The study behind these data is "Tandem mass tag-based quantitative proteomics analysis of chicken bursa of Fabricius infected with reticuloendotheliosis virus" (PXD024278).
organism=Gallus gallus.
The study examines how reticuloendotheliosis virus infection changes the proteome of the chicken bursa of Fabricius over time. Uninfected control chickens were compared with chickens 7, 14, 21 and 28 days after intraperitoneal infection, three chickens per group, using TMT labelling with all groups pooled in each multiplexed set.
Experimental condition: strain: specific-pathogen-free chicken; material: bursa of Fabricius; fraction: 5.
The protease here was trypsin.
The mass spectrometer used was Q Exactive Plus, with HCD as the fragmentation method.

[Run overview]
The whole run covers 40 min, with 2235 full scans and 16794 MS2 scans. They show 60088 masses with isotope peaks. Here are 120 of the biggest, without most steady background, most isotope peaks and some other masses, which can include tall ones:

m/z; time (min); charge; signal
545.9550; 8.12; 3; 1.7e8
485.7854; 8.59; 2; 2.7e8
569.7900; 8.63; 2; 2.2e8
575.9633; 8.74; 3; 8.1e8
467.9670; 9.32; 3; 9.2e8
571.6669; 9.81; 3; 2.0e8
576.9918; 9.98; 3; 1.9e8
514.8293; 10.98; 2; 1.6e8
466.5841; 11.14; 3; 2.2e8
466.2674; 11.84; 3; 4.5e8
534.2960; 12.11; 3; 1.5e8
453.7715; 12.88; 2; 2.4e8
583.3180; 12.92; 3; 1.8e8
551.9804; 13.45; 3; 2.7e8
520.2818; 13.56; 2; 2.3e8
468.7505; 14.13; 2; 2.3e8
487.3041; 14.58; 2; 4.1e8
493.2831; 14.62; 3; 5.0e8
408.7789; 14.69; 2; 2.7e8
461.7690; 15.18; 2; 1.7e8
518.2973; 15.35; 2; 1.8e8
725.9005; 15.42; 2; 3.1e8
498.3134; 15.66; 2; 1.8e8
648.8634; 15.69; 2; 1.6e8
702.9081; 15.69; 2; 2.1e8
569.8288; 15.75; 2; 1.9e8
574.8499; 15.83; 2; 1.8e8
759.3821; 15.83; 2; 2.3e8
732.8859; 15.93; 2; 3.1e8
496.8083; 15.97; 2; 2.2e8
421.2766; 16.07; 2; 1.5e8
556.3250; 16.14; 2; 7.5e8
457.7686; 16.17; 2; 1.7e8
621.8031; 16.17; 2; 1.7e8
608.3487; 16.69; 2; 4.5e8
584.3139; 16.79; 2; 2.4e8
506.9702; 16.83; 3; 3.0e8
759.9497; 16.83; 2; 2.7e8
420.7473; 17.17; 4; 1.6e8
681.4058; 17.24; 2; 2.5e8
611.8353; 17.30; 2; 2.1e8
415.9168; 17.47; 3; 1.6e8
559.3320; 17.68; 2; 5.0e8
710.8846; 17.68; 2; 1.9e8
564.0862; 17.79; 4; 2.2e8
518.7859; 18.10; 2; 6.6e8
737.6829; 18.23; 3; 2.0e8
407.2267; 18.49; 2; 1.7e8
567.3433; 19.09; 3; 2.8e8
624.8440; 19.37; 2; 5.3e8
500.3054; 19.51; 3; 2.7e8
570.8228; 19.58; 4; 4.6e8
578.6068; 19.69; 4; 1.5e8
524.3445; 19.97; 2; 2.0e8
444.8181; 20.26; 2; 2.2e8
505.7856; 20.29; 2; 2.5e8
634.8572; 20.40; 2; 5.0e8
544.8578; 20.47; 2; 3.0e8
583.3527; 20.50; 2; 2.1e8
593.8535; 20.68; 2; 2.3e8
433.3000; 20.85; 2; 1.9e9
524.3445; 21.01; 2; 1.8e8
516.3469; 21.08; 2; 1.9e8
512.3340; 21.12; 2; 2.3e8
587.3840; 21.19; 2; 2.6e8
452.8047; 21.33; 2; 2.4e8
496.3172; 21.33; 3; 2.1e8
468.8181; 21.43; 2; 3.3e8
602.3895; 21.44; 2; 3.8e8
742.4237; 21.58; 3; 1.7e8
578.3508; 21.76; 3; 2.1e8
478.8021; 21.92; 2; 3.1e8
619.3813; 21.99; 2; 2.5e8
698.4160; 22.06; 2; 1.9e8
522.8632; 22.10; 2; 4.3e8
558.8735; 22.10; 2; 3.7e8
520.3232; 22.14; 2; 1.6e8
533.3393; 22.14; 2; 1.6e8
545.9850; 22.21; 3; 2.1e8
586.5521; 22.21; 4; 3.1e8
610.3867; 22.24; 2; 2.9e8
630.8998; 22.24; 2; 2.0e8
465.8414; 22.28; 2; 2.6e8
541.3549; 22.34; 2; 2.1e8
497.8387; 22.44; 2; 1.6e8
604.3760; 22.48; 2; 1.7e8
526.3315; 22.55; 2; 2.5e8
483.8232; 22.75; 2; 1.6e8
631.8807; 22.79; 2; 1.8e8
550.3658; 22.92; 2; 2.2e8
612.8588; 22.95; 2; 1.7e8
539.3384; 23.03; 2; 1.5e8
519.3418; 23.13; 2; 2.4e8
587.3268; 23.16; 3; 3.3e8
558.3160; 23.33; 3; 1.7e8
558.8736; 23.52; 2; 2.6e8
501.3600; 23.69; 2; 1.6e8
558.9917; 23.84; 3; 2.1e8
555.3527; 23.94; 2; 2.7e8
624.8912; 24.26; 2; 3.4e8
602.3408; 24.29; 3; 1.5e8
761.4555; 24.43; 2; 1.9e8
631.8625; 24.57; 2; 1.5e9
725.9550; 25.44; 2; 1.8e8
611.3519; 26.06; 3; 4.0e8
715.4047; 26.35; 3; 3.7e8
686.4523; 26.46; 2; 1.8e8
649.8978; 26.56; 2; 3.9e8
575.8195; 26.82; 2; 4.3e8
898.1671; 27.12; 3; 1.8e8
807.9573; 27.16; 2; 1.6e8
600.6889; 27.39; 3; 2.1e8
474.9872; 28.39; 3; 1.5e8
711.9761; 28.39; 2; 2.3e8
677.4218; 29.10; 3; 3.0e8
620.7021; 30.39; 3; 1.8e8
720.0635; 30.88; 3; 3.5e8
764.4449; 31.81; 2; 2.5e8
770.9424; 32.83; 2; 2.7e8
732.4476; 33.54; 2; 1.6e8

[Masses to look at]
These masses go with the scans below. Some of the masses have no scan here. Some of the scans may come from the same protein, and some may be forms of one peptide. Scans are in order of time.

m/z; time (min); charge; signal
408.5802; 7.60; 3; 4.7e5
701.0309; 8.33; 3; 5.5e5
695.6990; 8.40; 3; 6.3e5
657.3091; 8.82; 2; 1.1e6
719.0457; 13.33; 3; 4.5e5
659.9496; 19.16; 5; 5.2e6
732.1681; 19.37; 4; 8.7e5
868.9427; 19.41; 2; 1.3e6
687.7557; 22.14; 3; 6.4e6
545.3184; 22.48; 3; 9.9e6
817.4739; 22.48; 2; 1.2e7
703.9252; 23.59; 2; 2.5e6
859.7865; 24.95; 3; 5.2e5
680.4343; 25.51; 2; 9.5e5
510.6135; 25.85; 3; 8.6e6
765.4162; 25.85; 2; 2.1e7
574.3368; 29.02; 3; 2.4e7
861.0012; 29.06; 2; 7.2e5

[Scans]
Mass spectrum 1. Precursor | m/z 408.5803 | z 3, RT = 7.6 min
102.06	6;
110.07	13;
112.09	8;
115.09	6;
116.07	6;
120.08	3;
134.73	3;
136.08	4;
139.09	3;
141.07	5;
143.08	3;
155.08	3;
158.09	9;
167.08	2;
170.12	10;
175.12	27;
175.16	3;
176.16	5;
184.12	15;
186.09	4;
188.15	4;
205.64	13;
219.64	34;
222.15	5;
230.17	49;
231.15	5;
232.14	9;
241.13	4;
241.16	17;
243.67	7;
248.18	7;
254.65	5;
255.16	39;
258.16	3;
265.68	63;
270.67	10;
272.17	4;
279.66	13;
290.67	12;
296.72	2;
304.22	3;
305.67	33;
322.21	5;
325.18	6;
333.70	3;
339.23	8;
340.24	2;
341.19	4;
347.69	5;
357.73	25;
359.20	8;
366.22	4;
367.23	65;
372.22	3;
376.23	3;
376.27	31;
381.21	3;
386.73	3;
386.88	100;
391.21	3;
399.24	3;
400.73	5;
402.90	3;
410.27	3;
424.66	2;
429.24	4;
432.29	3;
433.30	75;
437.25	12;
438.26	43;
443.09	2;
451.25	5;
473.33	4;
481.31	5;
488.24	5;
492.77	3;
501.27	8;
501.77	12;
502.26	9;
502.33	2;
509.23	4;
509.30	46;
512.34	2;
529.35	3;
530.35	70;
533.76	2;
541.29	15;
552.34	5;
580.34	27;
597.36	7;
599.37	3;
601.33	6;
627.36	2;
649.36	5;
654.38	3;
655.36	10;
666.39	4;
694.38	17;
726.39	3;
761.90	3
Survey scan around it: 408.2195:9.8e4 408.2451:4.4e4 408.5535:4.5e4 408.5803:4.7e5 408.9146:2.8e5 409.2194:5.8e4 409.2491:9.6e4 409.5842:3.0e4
Best match: (tmt)-HAAANPGK(tmt)
Match confidence: almost certain
Source protein: Heterogeneous nuclear ribonucleoprotein U (HNRNPU, A0A8V0XYP5)
Peak annotations: 110.07 = immonium H, 115.09 = int AA-CO, 143.08 = int AA, 155.08 = int PG, 158.09 = int AN-CO, 184.12 = b1++, 186.09 = int AN, 219.64 = b2++, 230.17 = cleaved tag, 255.16 = b3++, 265.68 = y3++, 290.67 = b4++, 339.23 = a1+, 347.69 = b5++, 367.23 = b1+, 376.27 = y1+, 402.90 = p-NH3+++, 410.27 = a2+, 433.30 = y2+, 438.26 = b2+, 481.31 = a3+, 509.30 = b3+, 512.34 = y3-H2O+, 530.35 = y3+, 552.34 = a4+, 580.34 = b4+, 627.36 = y4-NH3+, 666.39 = a5+, 694.38 = b5+

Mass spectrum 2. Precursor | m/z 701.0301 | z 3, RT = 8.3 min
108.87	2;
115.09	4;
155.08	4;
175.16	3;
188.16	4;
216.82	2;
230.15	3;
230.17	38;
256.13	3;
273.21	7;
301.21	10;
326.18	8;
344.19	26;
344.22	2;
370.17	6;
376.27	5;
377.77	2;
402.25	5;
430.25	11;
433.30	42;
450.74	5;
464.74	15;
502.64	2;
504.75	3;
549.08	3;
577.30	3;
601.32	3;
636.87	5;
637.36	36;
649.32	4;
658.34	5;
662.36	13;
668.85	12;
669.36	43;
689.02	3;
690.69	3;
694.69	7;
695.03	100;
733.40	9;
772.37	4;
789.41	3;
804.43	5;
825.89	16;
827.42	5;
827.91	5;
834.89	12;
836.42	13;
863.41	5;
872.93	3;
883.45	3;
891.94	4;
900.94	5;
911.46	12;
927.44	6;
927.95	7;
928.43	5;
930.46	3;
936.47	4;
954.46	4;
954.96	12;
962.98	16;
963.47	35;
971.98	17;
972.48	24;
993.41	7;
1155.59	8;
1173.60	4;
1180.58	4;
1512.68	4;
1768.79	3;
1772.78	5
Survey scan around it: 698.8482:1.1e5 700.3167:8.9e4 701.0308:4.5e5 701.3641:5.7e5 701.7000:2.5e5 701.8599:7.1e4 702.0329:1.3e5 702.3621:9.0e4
Best match: (tmt)-AEGGGGGGRP(ox)GAQAAGGDGK(tmt)
Match confidence: about even
Source protein: Heterogeneous nuclear ribonucleoprotein U (HNRNPU, A0A8V0XYP5), if the peptide is right
Peak annotations: 230.17 = cleaved tag, 273.21 = a1+, 301.21 = b1+, 370.17 = int P(ox)GAQ, 376.27 = y1+, 402.25 = a2+, 430.25 = b2+, 433.30 = y2+, 464.74 = b9++, 601.32 = b5+, 649.32 = b13++, 658.34 = b6+, 662.36 = y5+, 695.03 = p-H2O+++, 733.40 = y6+, 772.37 = b8+, 804.43 = y7+, 825.89 = b18-H2O++, 827.42 = y18-H2O++, 827.91 = y18-NH3++, 834.89 = b18++, 836.42 = y18++, 863.41 = b19++, 891.94 = y19-H2O++, 900.94 = y19++, 911.46 = b9-NH3+, 1155.59 = y11-H2O+, 1173.60 = y11+

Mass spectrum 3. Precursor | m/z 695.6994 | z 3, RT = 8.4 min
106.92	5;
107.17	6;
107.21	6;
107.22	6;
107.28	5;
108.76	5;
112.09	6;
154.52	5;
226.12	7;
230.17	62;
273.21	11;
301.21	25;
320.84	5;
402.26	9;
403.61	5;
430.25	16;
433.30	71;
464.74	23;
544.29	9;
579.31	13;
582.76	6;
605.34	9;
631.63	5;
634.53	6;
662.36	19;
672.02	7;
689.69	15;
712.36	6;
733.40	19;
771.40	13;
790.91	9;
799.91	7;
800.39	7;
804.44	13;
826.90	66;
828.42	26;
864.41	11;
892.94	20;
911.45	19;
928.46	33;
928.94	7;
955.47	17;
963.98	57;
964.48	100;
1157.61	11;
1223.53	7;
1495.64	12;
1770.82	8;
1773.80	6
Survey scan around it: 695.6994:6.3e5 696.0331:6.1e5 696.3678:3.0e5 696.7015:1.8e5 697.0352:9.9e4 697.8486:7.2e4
Best match: (tmt)-AEGGGGGGRPGAQAAGGDGK(tmt)
Match confidence: almost certain
Source protein: Heterogeneous nuclear ribonucleoprotein U (HNRNPU, A0A8V0XYP5)
Peak annotations: 112.09 = immonium R-NH3, 226.12 = int PGA, 230.17 = cleaved tag, 273.21 = a1+, 301.21 = b1+, 402.26 = a2+, 430.25 = b2+, 433.30 = y2+, 464.74 = b9++, 544.29 = b4+, 579.31 = y11++, 605.34 = y4+, 662.36 = y5+, 689.69 = p-H2O+++, 712.36 = b15++, 733.40 = y6+, 771.40 = y16++, 790.91 = y17-H2O++, 799.91 = y17++, 804.44 = y7+, 826.90 = b18++, 828.42 = y18++, 892.94 = y19++, 911.45 = b9-NH3+, 1157.61 = y11+

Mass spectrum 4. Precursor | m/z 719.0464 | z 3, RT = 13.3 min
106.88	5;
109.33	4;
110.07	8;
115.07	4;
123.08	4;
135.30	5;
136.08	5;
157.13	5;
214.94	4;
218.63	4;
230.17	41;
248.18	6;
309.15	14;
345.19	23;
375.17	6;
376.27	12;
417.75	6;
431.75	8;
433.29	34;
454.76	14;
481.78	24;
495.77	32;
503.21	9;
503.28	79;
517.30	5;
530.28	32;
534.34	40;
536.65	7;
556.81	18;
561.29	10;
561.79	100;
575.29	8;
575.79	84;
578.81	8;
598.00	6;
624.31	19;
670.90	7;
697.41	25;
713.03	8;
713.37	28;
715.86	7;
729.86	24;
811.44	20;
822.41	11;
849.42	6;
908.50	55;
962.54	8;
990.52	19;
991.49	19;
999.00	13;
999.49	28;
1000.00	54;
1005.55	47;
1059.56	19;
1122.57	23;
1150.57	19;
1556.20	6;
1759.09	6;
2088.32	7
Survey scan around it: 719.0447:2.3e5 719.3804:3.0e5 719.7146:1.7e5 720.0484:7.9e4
Best match: (tmt)-DK(tmt)C(cam)QC(cam)PPNYTGK(tmt)
Match confidence: almost certain
Source protein: Latent-transforming growth factor beta-binding protein 1 (LTBP1, A0A8V0XPE8)
Peak annotations: 136.08 = immonium Y, 230.17 = cleaved tag, 309.15 = int PPN, 345.19 = b1+, 376.27 = y1+, 431.75 = b3++, 433.29 = y2+, 454.76 = y6++, 495.77 = b4++, 503.28 = y7++, 534.34 = y3+, 575.79 = b5++, 624.31 = b6++, 697.41 = y4+, 713.03 = p-H2O+++, 713.37 = p-NH3+++, 729.86 = b8++, 908.50 = y6+, 1005.55 = y7+, 1122.57 = a5+, 1150.57 = b5+

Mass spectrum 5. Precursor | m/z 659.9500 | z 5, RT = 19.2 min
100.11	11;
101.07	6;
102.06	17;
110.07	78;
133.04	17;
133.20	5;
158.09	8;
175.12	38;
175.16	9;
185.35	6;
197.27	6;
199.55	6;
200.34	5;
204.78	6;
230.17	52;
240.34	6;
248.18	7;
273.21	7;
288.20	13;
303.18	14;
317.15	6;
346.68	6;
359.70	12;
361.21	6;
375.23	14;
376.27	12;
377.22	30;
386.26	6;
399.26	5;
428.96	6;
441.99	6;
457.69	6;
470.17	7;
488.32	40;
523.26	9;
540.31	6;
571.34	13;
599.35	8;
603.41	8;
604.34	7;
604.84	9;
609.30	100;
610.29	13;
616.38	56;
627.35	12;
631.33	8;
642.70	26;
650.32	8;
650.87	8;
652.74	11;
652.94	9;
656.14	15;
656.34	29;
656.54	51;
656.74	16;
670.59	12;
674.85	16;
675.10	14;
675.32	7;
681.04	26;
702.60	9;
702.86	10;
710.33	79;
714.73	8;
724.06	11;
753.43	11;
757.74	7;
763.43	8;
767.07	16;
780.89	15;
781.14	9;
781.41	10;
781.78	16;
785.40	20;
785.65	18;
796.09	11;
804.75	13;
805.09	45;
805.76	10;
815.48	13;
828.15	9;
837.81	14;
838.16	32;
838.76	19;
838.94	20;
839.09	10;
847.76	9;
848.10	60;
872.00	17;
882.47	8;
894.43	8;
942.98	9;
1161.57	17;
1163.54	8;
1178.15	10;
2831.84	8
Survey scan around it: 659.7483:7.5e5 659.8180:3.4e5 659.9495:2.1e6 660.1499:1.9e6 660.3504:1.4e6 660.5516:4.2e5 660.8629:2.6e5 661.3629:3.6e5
Best match: (tmt)-AEK(tmt)EYQFK(tmt)VDDEENEHQLSLR selected as M+1
Match confidence: almost certain
Source protein: Nucleophosmin (NPM1, P16039)
Peak annotations: 101.07 = immonium Q, 102.06 = immonium E, 110.07 = immonium H, 158.09 = y1-NH3+, 175.12 = y1+, 230.17 = cleaved tag, 273.21 = a1+, 288.20 = y2+, 375.23 = y3+, 377.22 = y6++, 488.32 = y4+, 540.31 = b5++, 571.34 = b8+++, 599.35 = y5-NH3+, 604.34 = b6++, 616.38 = y5+, 642.70 = b10+++, 656.14 = p-H2O^5, 656.34 = p-NH3^5, 656.54 = p-NH3^5 isotope, 681.04 = b11+++, 724.06 = b12+++, 753.43 = y6+, 767.07 = b13+++, 805.09 = b14+++, 848.10 = b15+++, 882.47 = y7+

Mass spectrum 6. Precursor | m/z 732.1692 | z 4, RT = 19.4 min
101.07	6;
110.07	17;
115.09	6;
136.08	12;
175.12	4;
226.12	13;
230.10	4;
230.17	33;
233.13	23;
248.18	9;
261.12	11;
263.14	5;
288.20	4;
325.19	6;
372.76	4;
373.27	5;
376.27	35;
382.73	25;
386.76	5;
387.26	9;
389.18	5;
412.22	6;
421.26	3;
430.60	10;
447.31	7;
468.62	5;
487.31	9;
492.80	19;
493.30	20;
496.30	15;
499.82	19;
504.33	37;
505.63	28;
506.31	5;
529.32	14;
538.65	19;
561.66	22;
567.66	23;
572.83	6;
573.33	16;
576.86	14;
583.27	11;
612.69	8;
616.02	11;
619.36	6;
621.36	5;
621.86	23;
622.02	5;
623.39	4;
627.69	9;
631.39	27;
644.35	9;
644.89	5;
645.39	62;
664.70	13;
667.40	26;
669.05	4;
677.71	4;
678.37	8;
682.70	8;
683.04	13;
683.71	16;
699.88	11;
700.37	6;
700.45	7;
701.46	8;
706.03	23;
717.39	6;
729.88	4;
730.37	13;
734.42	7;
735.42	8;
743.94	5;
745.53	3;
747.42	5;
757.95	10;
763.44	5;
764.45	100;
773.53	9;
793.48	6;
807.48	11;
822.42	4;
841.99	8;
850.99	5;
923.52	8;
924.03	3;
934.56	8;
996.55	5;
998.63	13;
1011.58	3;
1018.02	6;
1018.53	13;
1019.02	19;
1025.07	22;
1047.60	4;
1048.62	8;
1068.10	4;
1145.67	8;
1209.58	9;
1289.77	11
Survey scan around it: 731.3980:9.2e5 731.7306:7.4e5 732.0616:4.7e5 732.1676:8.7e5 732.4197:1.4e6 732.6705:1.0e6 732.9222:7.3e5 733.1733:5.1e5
Best match: (tmt)-SK(tmt)VPQPGHPQVSYQGLPYQK(tmt)
Match confidence: almost certain
Source protein: Latent-transforming growth factor beta-binding protein 1 (LTBP1, A0A8V0XPE8)
Peak annotations: 101.07 = immonium Q, 110.07 = immonium H, 136.08 = immonium Y, 226.12 = int PQ, 230.17 = cleaved tag, 233.13 = int PY-CO, 261.12 = int PY, 325.19 = int VPQ, 376.27 = y1+, 382.73 = y4++, 387.26 = b3++, 389.18 = int PYQ, 412.22 = int PQVS, 430.60 = b8+++, 487.31 = y2-NH3+, 499.82 = b5++, 504.33 = y2+, 505.63 = b10+++, 538.65 = b11+++, 567.66 = b12+++, 576.86 = b7++, 622.02 = b13+++, 645.39 = b8++, 664.70 = b14+++, 667.40 = y3+, 683.71 = b15+++, 745.53 = a3+, 747.42 = y4-NH3+, 757.95 = b10++, 764.45 = y4+, 773.53 = b3+, 807.48 = b11++, 841.99 = b12-H2O++, 850.99 = b12++, 923.52 = b13-H2O++, 934.56 = y6+, 996.55 = b14++, 998.63 = b5+, 1025.07 = b15++, 1289.77 = b8+

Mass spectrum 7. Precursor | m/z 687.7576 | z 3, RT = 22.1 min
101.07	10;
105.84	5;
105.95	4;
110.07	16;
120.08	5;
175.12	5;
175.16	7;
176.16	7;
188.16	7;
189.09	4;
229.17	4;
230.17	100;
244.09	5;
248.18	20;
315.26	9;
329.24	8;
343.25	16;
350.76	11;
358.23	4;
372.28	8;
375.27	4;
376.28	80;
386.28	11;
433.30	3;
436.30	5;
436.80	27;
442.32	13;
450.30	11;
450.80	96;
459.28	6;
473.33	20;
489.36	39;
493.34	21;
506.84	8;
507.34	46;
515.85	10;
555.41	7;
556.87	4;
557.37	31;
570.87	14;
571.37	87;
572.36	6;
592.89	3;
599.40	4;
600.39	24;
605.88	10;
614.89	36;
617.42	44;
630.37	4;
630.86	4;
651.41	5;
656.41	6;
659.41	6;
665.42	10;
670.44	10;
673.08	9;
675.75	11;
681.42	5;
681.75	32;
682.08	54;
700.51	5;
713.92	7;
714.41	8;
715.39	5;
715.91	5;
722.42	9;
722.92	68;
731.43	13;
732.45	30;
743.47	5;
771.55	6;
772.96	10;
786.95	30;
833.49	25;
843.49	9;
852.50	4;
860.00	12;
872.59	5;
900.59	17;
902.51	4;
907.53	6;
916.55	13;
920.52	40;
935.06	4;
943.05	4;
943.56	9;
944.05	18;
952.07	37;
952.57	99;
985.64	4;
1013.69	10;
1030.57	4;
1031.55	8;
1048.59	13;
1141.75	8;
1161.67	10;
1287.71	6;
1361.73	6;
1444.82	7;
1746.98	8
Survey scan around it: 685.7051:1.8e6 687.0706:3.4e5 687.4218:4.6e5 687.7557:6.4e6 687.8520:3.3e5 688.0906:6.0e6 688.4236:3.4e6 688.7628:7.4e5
Best match: (tmt)-LK(tmt)AELQSTDQLK(tmt)
Match confidence: almost certain
Source protein: Ribosome binding protein 1 (RRBP1, A0A8V0Z8S8)
Peak annotations: 101.07 = immonium Q, 189.09 = int ST, 230.17 = cleaved tag, 244.09 = int DQ, 315.26 = a1+, 343.25 = b1+, 350.76 = b2++, 376.28 = y1+, 386.28 = b3++, 450.80 = b4++, 489.36 = y2+, 507.34 = b5++, 571.37 = b6++, 599.40 = y3-H2O+, 600.39 = y3-NH3+, 605.88 = b7-H2O++, 614.89 = b7++, 617.42 = y3+, 656.41 = b8-H2O++, 665.42 = b8++, 681.75 = p-H2O+++, 682.08 = p-NH3+++, 700.51 = b2+, 713.92 = b9-H2O++, 714.41 = b9-NH3++, 722.92 = b9++, 732.45 = y4+, 771.55 = b3+, 786.95 = b10++, 833.49 = y5+, 843.49 = b11++, 860.00 = y11++, 872.59 = a4+, 900.59 = b4+, 902.51 = y6-H2O+, 920.52 = y6+, 1030.57 = y7-H2O+, 1031.55 = y7-NH3+, 1048.59 = y7+, 1161.67 = y8+

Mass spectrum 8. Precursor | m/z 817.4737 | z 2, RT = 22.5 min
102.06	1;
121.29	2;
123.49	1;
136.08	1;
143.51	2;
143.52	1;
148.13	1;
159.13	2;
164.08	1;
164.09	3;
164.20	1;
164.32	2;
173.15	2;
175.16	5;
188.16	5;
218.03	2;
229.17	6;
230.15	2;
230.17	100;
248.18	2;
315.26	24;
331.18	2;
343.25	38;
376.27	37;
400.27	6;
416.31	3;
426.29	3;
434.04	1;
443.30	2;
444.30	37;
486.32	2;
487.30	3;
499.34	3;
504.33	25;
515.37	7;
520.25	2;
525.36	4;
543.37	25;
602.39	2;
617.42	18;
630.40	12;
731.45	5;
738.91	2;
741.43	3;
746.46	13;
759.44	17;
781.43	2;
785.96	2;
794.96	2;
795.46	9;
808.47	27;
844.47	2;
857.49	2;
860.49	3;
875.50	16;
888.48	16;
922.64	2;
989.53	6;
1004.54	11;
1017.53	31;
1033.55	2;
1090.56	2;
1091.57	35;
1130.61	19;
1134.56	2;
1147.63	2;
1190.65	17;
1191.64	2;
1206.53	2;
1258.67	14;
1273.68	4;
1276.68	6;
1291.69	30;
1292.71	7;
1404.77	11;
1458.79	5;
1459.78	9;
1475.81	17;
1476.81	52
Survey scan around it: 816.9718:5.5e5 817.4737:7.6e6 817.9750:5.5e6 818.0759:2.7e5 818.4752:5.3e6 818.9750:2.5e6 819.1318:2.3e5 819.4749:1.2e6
Best match: (tmt)-LTVSEEELQK(tmt)
Match confidence: almost certain
Source protein: Ribosome binding protein 1 (RRBP1, A0A8V0Z8S8)
Peak annotations: 102.06 = immonium E, 230.17 = cleaved tag, 315.26 = a1+, 343.25 = b1+, 376.27 = y1+, 416.31 = a2+, 426.29 = b2-H2O+, 444.30 = b2+, 486.32 = y2-H2O+, 487.30 = y2-NH3+, 504.33 = y2+, 515.37 = a3+, 525.36 = b3-H2O+, 543.37 = b3+, 617.42 = y3+, 630.40 = b4+, 731.45 = a5+, 741.43 = b5-H2O+, 746.46 = y4+, 759.44 = b5+, 808.47 = p-H2O++, 857.49 = y5-H2O+, 860.49 = a6+, 875.50 = y5+, 888.48 = b6+, 989.53 = a7+, 1004.54 = y6+, 1017.53 = b7+, 1091.57 = y7+, 1130.61 = b8+, 1190.65 = y8+, 1258.67 = b9+, 1273.68 = y9-H2O+, 1291.69 = y9+

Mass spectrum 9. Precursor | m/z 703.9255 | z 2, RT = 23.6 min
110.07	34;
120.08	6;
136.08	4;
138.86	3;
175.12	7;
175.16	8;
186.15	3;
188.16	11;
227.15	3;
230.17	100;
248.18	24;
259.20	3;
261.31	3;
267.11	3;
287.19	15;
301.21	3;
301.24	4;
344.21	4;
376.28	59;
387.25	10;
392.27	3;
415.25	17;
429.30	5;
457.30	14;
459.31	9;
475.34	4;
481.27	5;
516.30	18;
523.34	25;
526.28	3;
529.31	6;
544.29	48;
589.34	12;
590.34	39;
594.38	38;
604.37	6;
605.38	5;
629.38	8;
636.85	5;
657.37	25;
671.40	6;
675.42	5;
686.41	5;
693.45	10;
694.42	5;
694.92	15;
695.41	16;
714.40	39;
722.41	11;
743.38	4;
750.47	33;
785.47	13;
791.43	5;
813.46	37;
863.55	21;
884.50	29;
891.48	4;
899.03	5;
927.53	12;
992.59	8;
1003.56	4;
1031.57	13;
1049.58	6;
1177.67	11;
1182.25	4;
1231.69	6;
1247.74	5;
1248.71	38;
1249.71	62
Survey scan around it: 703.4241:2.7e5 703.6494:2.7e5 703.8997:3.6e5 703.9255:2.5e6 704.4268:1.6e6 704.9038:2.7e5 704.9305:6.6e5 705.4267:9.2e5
Best match: (tmt)-GQELGVAFK(tmt)
Match confidence: almost certain
Source protein: Heterogeneous nuclear ribonucleoprotein U (HNRNPU, A0A8V0XYP5)
Peak annotations: 120.08 = immonium F, 230.17 = cleaved tag, 259.20 = a1+, 287.19 = b1+, 376.28 = y1+, 387.25 = a2+, 415.25 = b2+, 516.30 = a3+, 523.34 = y2+, 526.28 = b3-H2O+, 544.29 = b3+, 594.38 = y3+, 629.38 = a4+, 657.37 = b4+, 686.41 = a5+, 693.45 = y4+, 694.92 = p-H2O++, 695.41 = p-NH3++, 714.40 = b5+, 750.47 = y5+, 785.47 = a6+, 813.46 = b6+, 863.55 = y6+, 884.50 = b7+, 992.59 = y7+, 1031.57 = b8+

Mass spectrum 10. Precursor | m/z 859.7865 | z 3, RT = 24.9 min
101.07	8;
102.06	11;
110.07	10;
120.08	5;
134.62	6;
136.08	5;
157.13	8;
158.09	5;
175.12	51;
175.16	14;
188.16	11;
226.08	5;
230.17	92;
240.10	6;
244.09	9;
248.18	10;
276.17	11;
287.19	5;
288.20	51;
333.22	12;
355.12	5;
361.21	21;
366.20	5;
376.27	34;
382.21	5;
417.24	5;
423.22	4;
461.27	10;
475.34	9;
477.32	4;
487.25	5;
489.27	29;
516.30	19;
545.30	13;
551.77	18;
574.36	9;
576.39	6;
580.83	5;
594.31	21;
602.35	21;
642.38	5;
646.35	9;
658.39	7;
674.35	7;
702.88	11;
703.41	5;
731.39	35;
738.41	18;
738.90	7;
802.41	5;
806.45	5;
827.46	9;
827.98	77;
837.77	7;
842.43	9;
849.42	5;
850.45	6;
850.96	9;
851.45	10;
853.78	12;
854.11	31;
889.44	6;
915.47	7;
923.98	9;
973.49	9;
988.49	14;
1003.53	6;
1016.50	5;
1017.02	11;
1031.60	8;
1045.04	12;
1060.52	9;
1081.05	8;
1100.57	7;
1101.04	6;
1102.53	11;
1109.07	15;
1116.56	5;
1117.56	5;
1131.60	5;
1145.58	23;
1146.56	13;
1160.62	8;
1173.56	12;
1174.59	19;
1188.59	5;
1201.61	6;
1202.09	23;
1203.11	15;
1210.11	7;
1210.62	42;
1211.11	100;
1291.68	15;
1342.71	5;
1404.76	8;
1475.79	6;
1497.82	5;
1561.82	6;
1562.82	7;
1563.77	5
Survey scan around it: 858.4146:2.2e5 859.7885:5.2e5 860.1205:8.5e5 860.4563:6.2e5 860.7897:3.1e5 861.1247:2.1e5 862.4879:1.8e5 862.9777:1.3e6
Best match: (tmt)-MQLEQNEALMEK(tmt)EQELR
Match confidence: almost certain
Source protein: Ribosome binding protein 1 (RRBP1, A0A8V0Z8S8)
Peak annotations: 101.07 = immonium Q, 102.06 = immonium E, 158.09 = y1-NH3+, 175.12 = y1+, 226.08 = int NE-H2O, 230.17 = cleaved tag, 244.09 = int NE, 288.20 = y2+, 333.22 = a1+, 361.21 = b1+, 417.24 = y3+, 461.27 = a2+, 489.27 = b2+, 516.30 = y6++, 545.30 = y4+, 574.36 = a3+, 580.83 = y7++, 602.35 = b3+, 646.35 = y8++, 674.35 = y5+, 702.88 = y9++, 731.39 = b4+, 738.41 = y10++, 842.43 = b5-NH3+, 851.45 = y12-NH3++, 853.78 = p-H2O+++, 854.11 = p-NH3+++, 915.47 = y13-NH3++, 923.98 = y13++, 973.49 = b6+, 988.49 = y14++, 1017.02 = b13++, 1031.60 = y6+, 1045.04 = y15++, 1081.05 = b14++, 1100.57 = y16-NH3++, 1102.53 = b7+, 1109.07 = y16++, 1145.58 = b15++, 1173.56 = b8+, 1291.68 = y8+, 1404.76 = y9+, 1475.79 = y10+

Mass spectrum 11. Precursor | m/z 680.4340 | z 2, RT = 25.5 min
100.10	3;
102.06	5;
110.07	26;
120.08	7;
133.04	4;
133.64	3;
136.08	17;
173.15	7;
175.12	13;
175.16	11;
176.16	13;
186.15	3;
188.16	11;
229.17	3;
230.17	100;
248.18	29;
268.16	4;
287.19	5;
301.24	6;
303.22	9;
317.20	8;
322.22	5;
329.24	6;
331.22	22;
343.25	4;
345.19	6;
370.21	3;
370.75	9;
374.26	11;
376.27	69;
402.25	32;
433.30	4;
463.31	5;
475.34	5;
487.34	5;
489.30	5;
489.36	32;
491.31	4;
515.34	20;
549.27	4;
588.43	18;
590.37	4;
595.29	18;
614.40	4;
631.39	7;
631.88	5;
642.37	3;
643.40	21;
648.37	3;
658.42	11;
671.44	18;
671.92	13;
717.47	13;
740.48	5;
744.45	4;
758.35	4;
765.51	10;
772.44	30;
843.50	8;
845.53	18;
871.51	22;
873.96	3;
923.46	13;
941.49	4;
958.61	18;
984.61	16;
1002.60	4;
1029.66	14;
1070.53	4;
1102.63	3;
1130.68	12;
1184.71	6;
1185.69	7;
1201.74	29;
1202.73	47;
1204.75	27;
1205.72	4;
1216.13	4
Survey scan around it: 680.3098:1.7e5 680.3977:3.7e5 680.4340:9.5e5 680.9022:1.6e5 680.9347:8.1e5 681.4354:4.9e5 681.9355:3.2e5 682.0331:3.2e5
Best match: (tmt)-GSLGVEVLK(tmt)
Match confidence: more likely than not
Source protein: Calmin (CLMN, A0A8V0Z224), if the peptide is right
Peak annotations: 102.06 = immonium E, 230.17 = cleaved tag, 287.19 = b1+, 376.27 = y1+, 489.36 = y2+, 588.43 = y3+, 643.40 = b5+, 671.92 = p-NH3++, 717.47 = y4+, 744.45 = a6+, 772.44 = b6+, 871.51 = b7+

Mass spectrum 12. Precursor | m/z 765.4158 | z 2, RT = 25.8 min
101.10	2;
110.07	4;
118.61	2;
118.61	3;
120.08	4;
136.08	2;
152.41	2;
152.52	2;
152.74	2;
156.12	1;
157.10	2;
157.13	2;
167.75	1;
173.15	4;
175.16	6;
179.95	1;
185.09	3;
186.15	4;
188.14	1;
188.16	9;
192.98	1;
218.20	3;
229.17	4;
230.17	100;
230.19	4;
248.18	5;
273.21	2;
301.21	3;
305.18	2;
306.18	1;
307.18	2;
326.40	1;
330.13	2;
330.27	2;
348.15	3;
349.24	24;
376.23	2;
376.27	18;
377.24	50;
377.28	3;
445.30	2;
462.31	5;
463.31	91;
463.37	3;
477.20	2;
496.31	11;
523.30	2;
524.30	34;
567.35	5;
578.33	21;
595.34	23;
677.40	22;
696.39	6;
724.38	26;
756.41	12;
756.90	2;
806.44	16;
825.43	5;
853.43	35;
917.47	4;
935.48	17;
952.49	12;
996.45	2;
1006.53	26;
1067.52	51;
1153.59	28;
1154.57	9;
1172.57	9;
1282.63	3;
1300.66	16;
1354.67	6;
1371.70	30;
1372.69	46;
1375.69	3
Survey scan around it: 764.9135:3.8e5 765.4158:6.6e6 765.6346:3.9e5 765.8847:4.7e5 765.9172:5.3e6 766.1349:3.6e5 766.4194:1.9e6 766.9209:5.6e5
Best match: (tmt)-FFAEEVDSK(tmt)
Match confidence: almost certain
Source protein: Complex I assembly factor ACAD9, mitochondrial (RCJMB04_20f2, Q5ZJ68)
Peak annotations: 120.08 = immonium F, 230.17 = cleaved tag, 330.13 = int AEE, 348.15 = int FAE, 349.24 = a1+, 376.27 = y1+, 377.24 = b1+, 445.30 = y2-H2O+, 463.31 = y2+, 477.20 = int FAEE, 496.31 = a2+, 524.30 = b2+, 567.35 = a3+, 578.33 = y3+, 595.34 = b3+, 677.40 = y4+, 696.39 = a4+, 724.38 = b4+, 756.41 = p-H2O++, 756.90 = p-NH3++, 806.44 = y5+, 825.43 = a5+, 853.43 = b5+, 917.47 = y6-H2O+, 935.48 = y6+, 952.49 = b6+, 1006.53 = y7+, 1067.52 = b7+, 1153.59 = y8+

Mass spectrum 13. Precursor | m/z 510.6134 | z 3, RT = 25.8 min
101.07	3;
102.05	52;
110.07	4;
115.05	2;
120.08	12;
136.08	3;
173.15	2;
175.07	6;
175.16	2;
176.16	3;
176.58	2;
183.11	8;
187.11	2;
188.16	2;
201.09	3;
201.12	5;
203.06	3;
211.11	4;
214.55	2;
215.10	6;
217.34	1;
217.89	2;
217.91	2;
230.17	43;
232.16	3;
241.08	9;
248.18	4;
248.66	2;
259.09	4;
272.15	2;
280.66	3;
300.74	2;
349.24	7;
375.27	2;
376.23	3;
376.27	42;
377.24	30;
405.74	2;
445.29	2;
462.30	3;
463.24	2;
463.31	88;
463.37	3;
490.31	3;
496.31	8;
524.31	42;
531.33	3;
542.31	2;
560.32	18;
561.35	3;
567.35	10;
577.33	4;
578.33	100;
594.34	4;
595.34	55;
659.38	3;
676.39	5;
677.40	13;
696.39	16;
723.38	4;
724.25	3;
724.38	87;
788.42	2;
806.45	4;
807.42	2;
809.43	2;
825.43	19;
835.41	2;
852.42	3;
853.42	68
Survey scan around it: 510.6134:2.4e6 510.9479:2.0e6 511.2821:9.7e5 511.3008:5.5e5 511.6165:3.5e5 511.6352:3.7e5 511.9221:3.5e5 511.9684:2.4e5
The same neutral mass as scan 12, at another charge and at about the same time. The peaks in common include that scan's b3+, b4+, b5+, y1+, y2+, y3+, y4+ and y5+.
Best match: (tmt)-FFAEEVDSK(tmt)
Match confidence: almost certain
Source protein: Complex I assembly factor ACAD9, mitochondrial (RCJMB04_20f2, Q5ZJ68)
Peak annotations: 102.05 = immonium E, 120.08 = immonium F, 175.07 = int DS-CO, 187.11 = int VD-CO, 201.09 = int AE, 203.06 = int DS, 215.10 = int VD, 230.17 = cleaved tag, 232.16 = y2++, 241.08 = int EE-H2O, 259.09 = int EE, 280.66 = y3-H2O++, 349.24 = a1+, 376.27 = y1+, 377.24 = b1+, 463.31 = y2+, 496.31 = a2+, 524.31 = b2+, 560.32 = y3-H2O+, 567.35 = a3+, 577.33 = b3-H2O+, 578.33 = y3+, 595.34 = b3+, 677.40 = y4+, 696.39 = a4+, 724.38 = b4+, 806.45 = y5+, 825.43 = a5+, 835.41 = b5-H2O+, 853.42 = b5+

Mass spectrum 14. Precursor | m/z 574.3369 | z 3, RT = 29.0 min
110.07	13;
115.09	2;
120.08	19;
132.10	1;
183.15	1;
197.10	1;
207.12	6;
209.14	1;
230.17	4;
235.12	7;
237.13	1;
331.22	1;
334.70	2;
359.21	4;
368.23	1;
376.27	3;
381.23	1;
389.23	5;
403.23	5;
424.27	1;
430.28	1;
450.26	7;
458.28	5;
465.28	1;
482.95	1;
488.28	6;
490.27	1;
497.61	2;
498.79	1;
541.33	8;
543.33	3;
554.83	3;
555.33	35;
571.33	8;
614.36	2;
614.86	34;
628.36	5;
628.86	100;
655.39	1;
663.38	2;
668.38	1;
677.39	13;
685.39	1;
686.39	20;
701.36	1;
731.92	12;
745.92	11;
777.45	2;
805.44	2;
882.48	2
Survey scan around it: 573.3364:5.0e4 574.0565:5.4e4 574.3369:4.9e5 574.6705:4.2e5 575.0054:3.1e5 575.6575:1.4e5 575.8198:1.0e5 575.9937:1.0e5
Best match: (tmt)-EVLDGRPLFPHVL
Match confidence: almost certain
Source protein: Heterogeneous nuclear ribonucleoprotein U (HNRNPU, A0A8V0XYP5)
Peak annotations: 110.07 = immonium H, 120.08 = immonium F, 132.10 = y1+, 207.12 = int PH-CO, 209.14 = int HV-CO, 230.17 = cleaved tag, 235.12 = int PH, 237.13 = int HV, 331.22 = a1+, 359.21 = b1+, 368.23 = y3+, 424.27 = int GRPL, 430.28 = a2+, 450.26 = b6++, 458.28 = b2+, 465.28 = y4+, 490.27 = b7-NH3++, 498.79 = b7++, 555.33 = b8++, 628.86 = b9++, 668.38 = b4-H2O+, 677.39 = b10++, 686.39 = b4+, 745.92 = b11++, 882.48 = b6-NH3+

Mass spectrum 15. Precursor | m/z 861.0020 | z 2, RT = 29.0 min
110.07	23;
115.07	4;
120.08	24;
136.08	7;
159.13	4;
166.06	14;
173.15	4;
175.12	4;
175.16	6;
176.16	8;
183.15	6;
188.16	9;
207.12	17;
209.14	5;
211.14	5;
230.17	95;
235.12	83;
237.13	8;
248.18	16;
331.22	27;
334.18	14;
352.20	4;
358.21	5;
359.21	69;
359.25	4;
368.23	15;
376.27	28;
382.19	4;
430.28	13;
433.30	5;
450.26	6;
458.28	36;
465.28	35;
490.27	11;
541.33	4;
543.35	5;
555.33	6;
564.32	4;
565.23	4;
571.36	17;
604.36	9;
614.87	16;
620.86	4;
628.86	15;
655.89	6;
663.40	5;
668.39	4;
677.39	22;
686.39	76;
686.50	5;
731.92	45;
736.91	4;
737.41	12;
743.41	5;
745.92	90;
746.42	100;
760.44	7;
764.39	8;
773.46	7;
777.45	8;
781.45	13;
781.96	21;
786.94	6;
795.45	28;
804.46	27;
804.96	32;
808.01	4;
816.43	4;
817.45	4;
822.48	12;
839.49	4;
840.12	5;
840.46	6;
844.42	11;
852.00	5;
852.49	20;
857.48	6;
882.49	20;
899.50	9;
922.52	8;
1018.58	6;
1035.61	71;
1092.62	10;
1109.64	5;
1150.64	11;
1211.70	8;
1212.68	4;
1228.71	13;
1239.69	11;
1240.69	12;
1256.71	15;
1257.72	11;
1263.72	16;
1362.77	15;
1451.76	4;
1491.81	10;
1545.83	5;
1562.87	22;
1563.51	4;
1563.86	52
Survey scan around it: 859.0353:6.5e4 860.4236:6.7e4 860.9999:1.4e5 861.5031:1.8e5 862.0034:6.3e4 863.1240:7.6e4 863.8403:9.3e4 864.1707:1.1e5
The same neutral mass as scan 14, in a different charge state and at about the same time. The peaks in common include scan 14's b4+, b6++, b8++, b9++, b10++, b11++, y3+ and y4+.
Best match: (tmt)-EVLDGRPLFPHVL
Match confidence: almost certain
Source protein: Heterogeneous nuclear ribonucleoprotein U (HNRNPU, A0A8V0XYP5)
Peak annotations: 110.07 = immonium H, 120.08 = immonium F, 183.15 = int PL-CO, 207.12 = int PH-CO, 209.14 = int HV-CO, 211.14 = int PL, 230.17 = cleaved tag, 235.12 = int PH, 237.13 = int HV, 331.22 = a1+, 334.18 = int PHV, 358.21 = int PLF, 359.21 = b1+, 368.23 = y3+, 382.19 = int FPH, 430.28 = a2+, 450.26 = b6++, 458.28 = b2+, 465.28 = y4+, 490.27 = b7-NH3++, 555.33 = b8++, 571.36 = b3+, 628.86 = b9++, 677.39 = b10++, 686.39 = b4+, 736.91 = b11-H2O++, 737.41 = b11-NH3++, 743.41 = b5+, 745.92 = b11++, 746.42 = b11++ isotope, 786.94 = b12-NH3++, 795.45 = b12++, 822.48 = y7+, 852.00 = p-H2O++, 852.49 = p-NH3++, 882.49 = b6-NH3+, 899.50 = b6+, 1018.58 = y9-NH3+, 1035.61 = y9+, 1092.62 = b8-NH3+, 1109.64 = b8+, 1150.64 = y10+, 1239.69 = b9-NH3+, 1240.69 = b9-NH3+ isotope, 1256.71 = b9+, 1263.72 = y11+, 1362.77 = y12+

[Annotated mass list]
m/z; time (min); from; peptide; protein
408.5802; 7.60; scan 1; (tmt)-HAAANPGK(tmt); HNRNPU
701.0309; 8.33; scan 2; (tmt)-AEGGGGGGRP(ox)GAQAAGGDGK(tmt) (uncertain); HNRNPU, if the peptide is right
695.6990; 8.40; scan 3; (tmt)-AEGGGGGGRPGAQAAGGDGK(tmt); HNRNPU
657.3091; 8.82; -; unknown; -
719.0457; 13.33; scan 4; (tmt)-DK(tmt)C(cam)QC(cam)PPNYTGK(tmt); LTBP1
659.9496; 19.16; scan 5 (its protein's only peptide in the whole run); (tmt)-AEK(tmt)EYQFK(tmt)VDDEENEHQLSLR selected as M+1; NPM1 (rests on one peptide)
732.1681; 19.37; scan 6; (tmt)-SK(tmt)VPQPGHPQVSYQGLPYQK(tmt); LTBP1
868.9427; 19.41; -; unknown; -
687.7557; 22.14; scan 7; (tmt)-LK(tmt)AELQSTDQLK(tmt); RRBP1
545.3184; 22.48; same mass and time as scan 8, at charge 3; (tmt)-LTVSEEELQK(tmt); RRBP1
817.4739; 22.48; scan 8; (tmt)-LTVSEEELQK(tmt); RRBP1
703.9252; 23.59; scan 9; (tmt)-GQELGVAFK(tmt); HNRNPU
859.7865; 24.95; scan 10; (tmt)-MQLEQNEALMEK(tmt)EQELR; RRBP1
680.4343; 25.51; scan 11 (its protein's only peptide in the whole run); (tmt)-GSLGVEVLK(tmt) (uncertain); CLMN, if the peptide is right (rests on one peptide)
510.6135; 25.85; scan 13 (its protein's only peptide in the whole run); (tmt)-FFAEEVDSK(tmt); Complex I assembly factor ACAD9, mitochondrial (Q5ZJ68) (rests on one peptide)
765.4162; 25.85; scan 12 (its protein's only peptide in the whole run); (tmt)-FFAEEVDSK(tmt); Complex I assembly factor ACAD9, mitochondrial (Q5ZJ68) (rests on one peptide)
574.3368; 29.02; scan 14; (tmt)-EVLDGRPLFPHVL; HNRNPU
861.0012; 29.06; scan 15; (tmt)-EVLDGRPLFPHVL; HNRNPU

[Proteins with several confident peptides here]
- Scans 1, 3, 9, 14 and 15: 4 peptides of Heterogeneous nuclear ribonucleoprotein U (HNRNPU, A0A8V0XYP5). These scans cover residues 231-250, 441-449, 453-465 and 533-540 of its 842 residues. Scan 2 may belong here too.
- Scans 4 and 6: 2 peptides of Latent-transforming growth factor beta-binding protein 1 (LTBP1, A0A8V0XPE8). These scans cover residues 393-404 and 488-507 of its 1655 residues.
- Scans 7, 8 and 10: 3 peptides of Ribosome binding protein 1 (RRBP1, A0A8V0Z8S8). These scans cover residues 752-761, 776-787 and 879-895 of its 997 residues.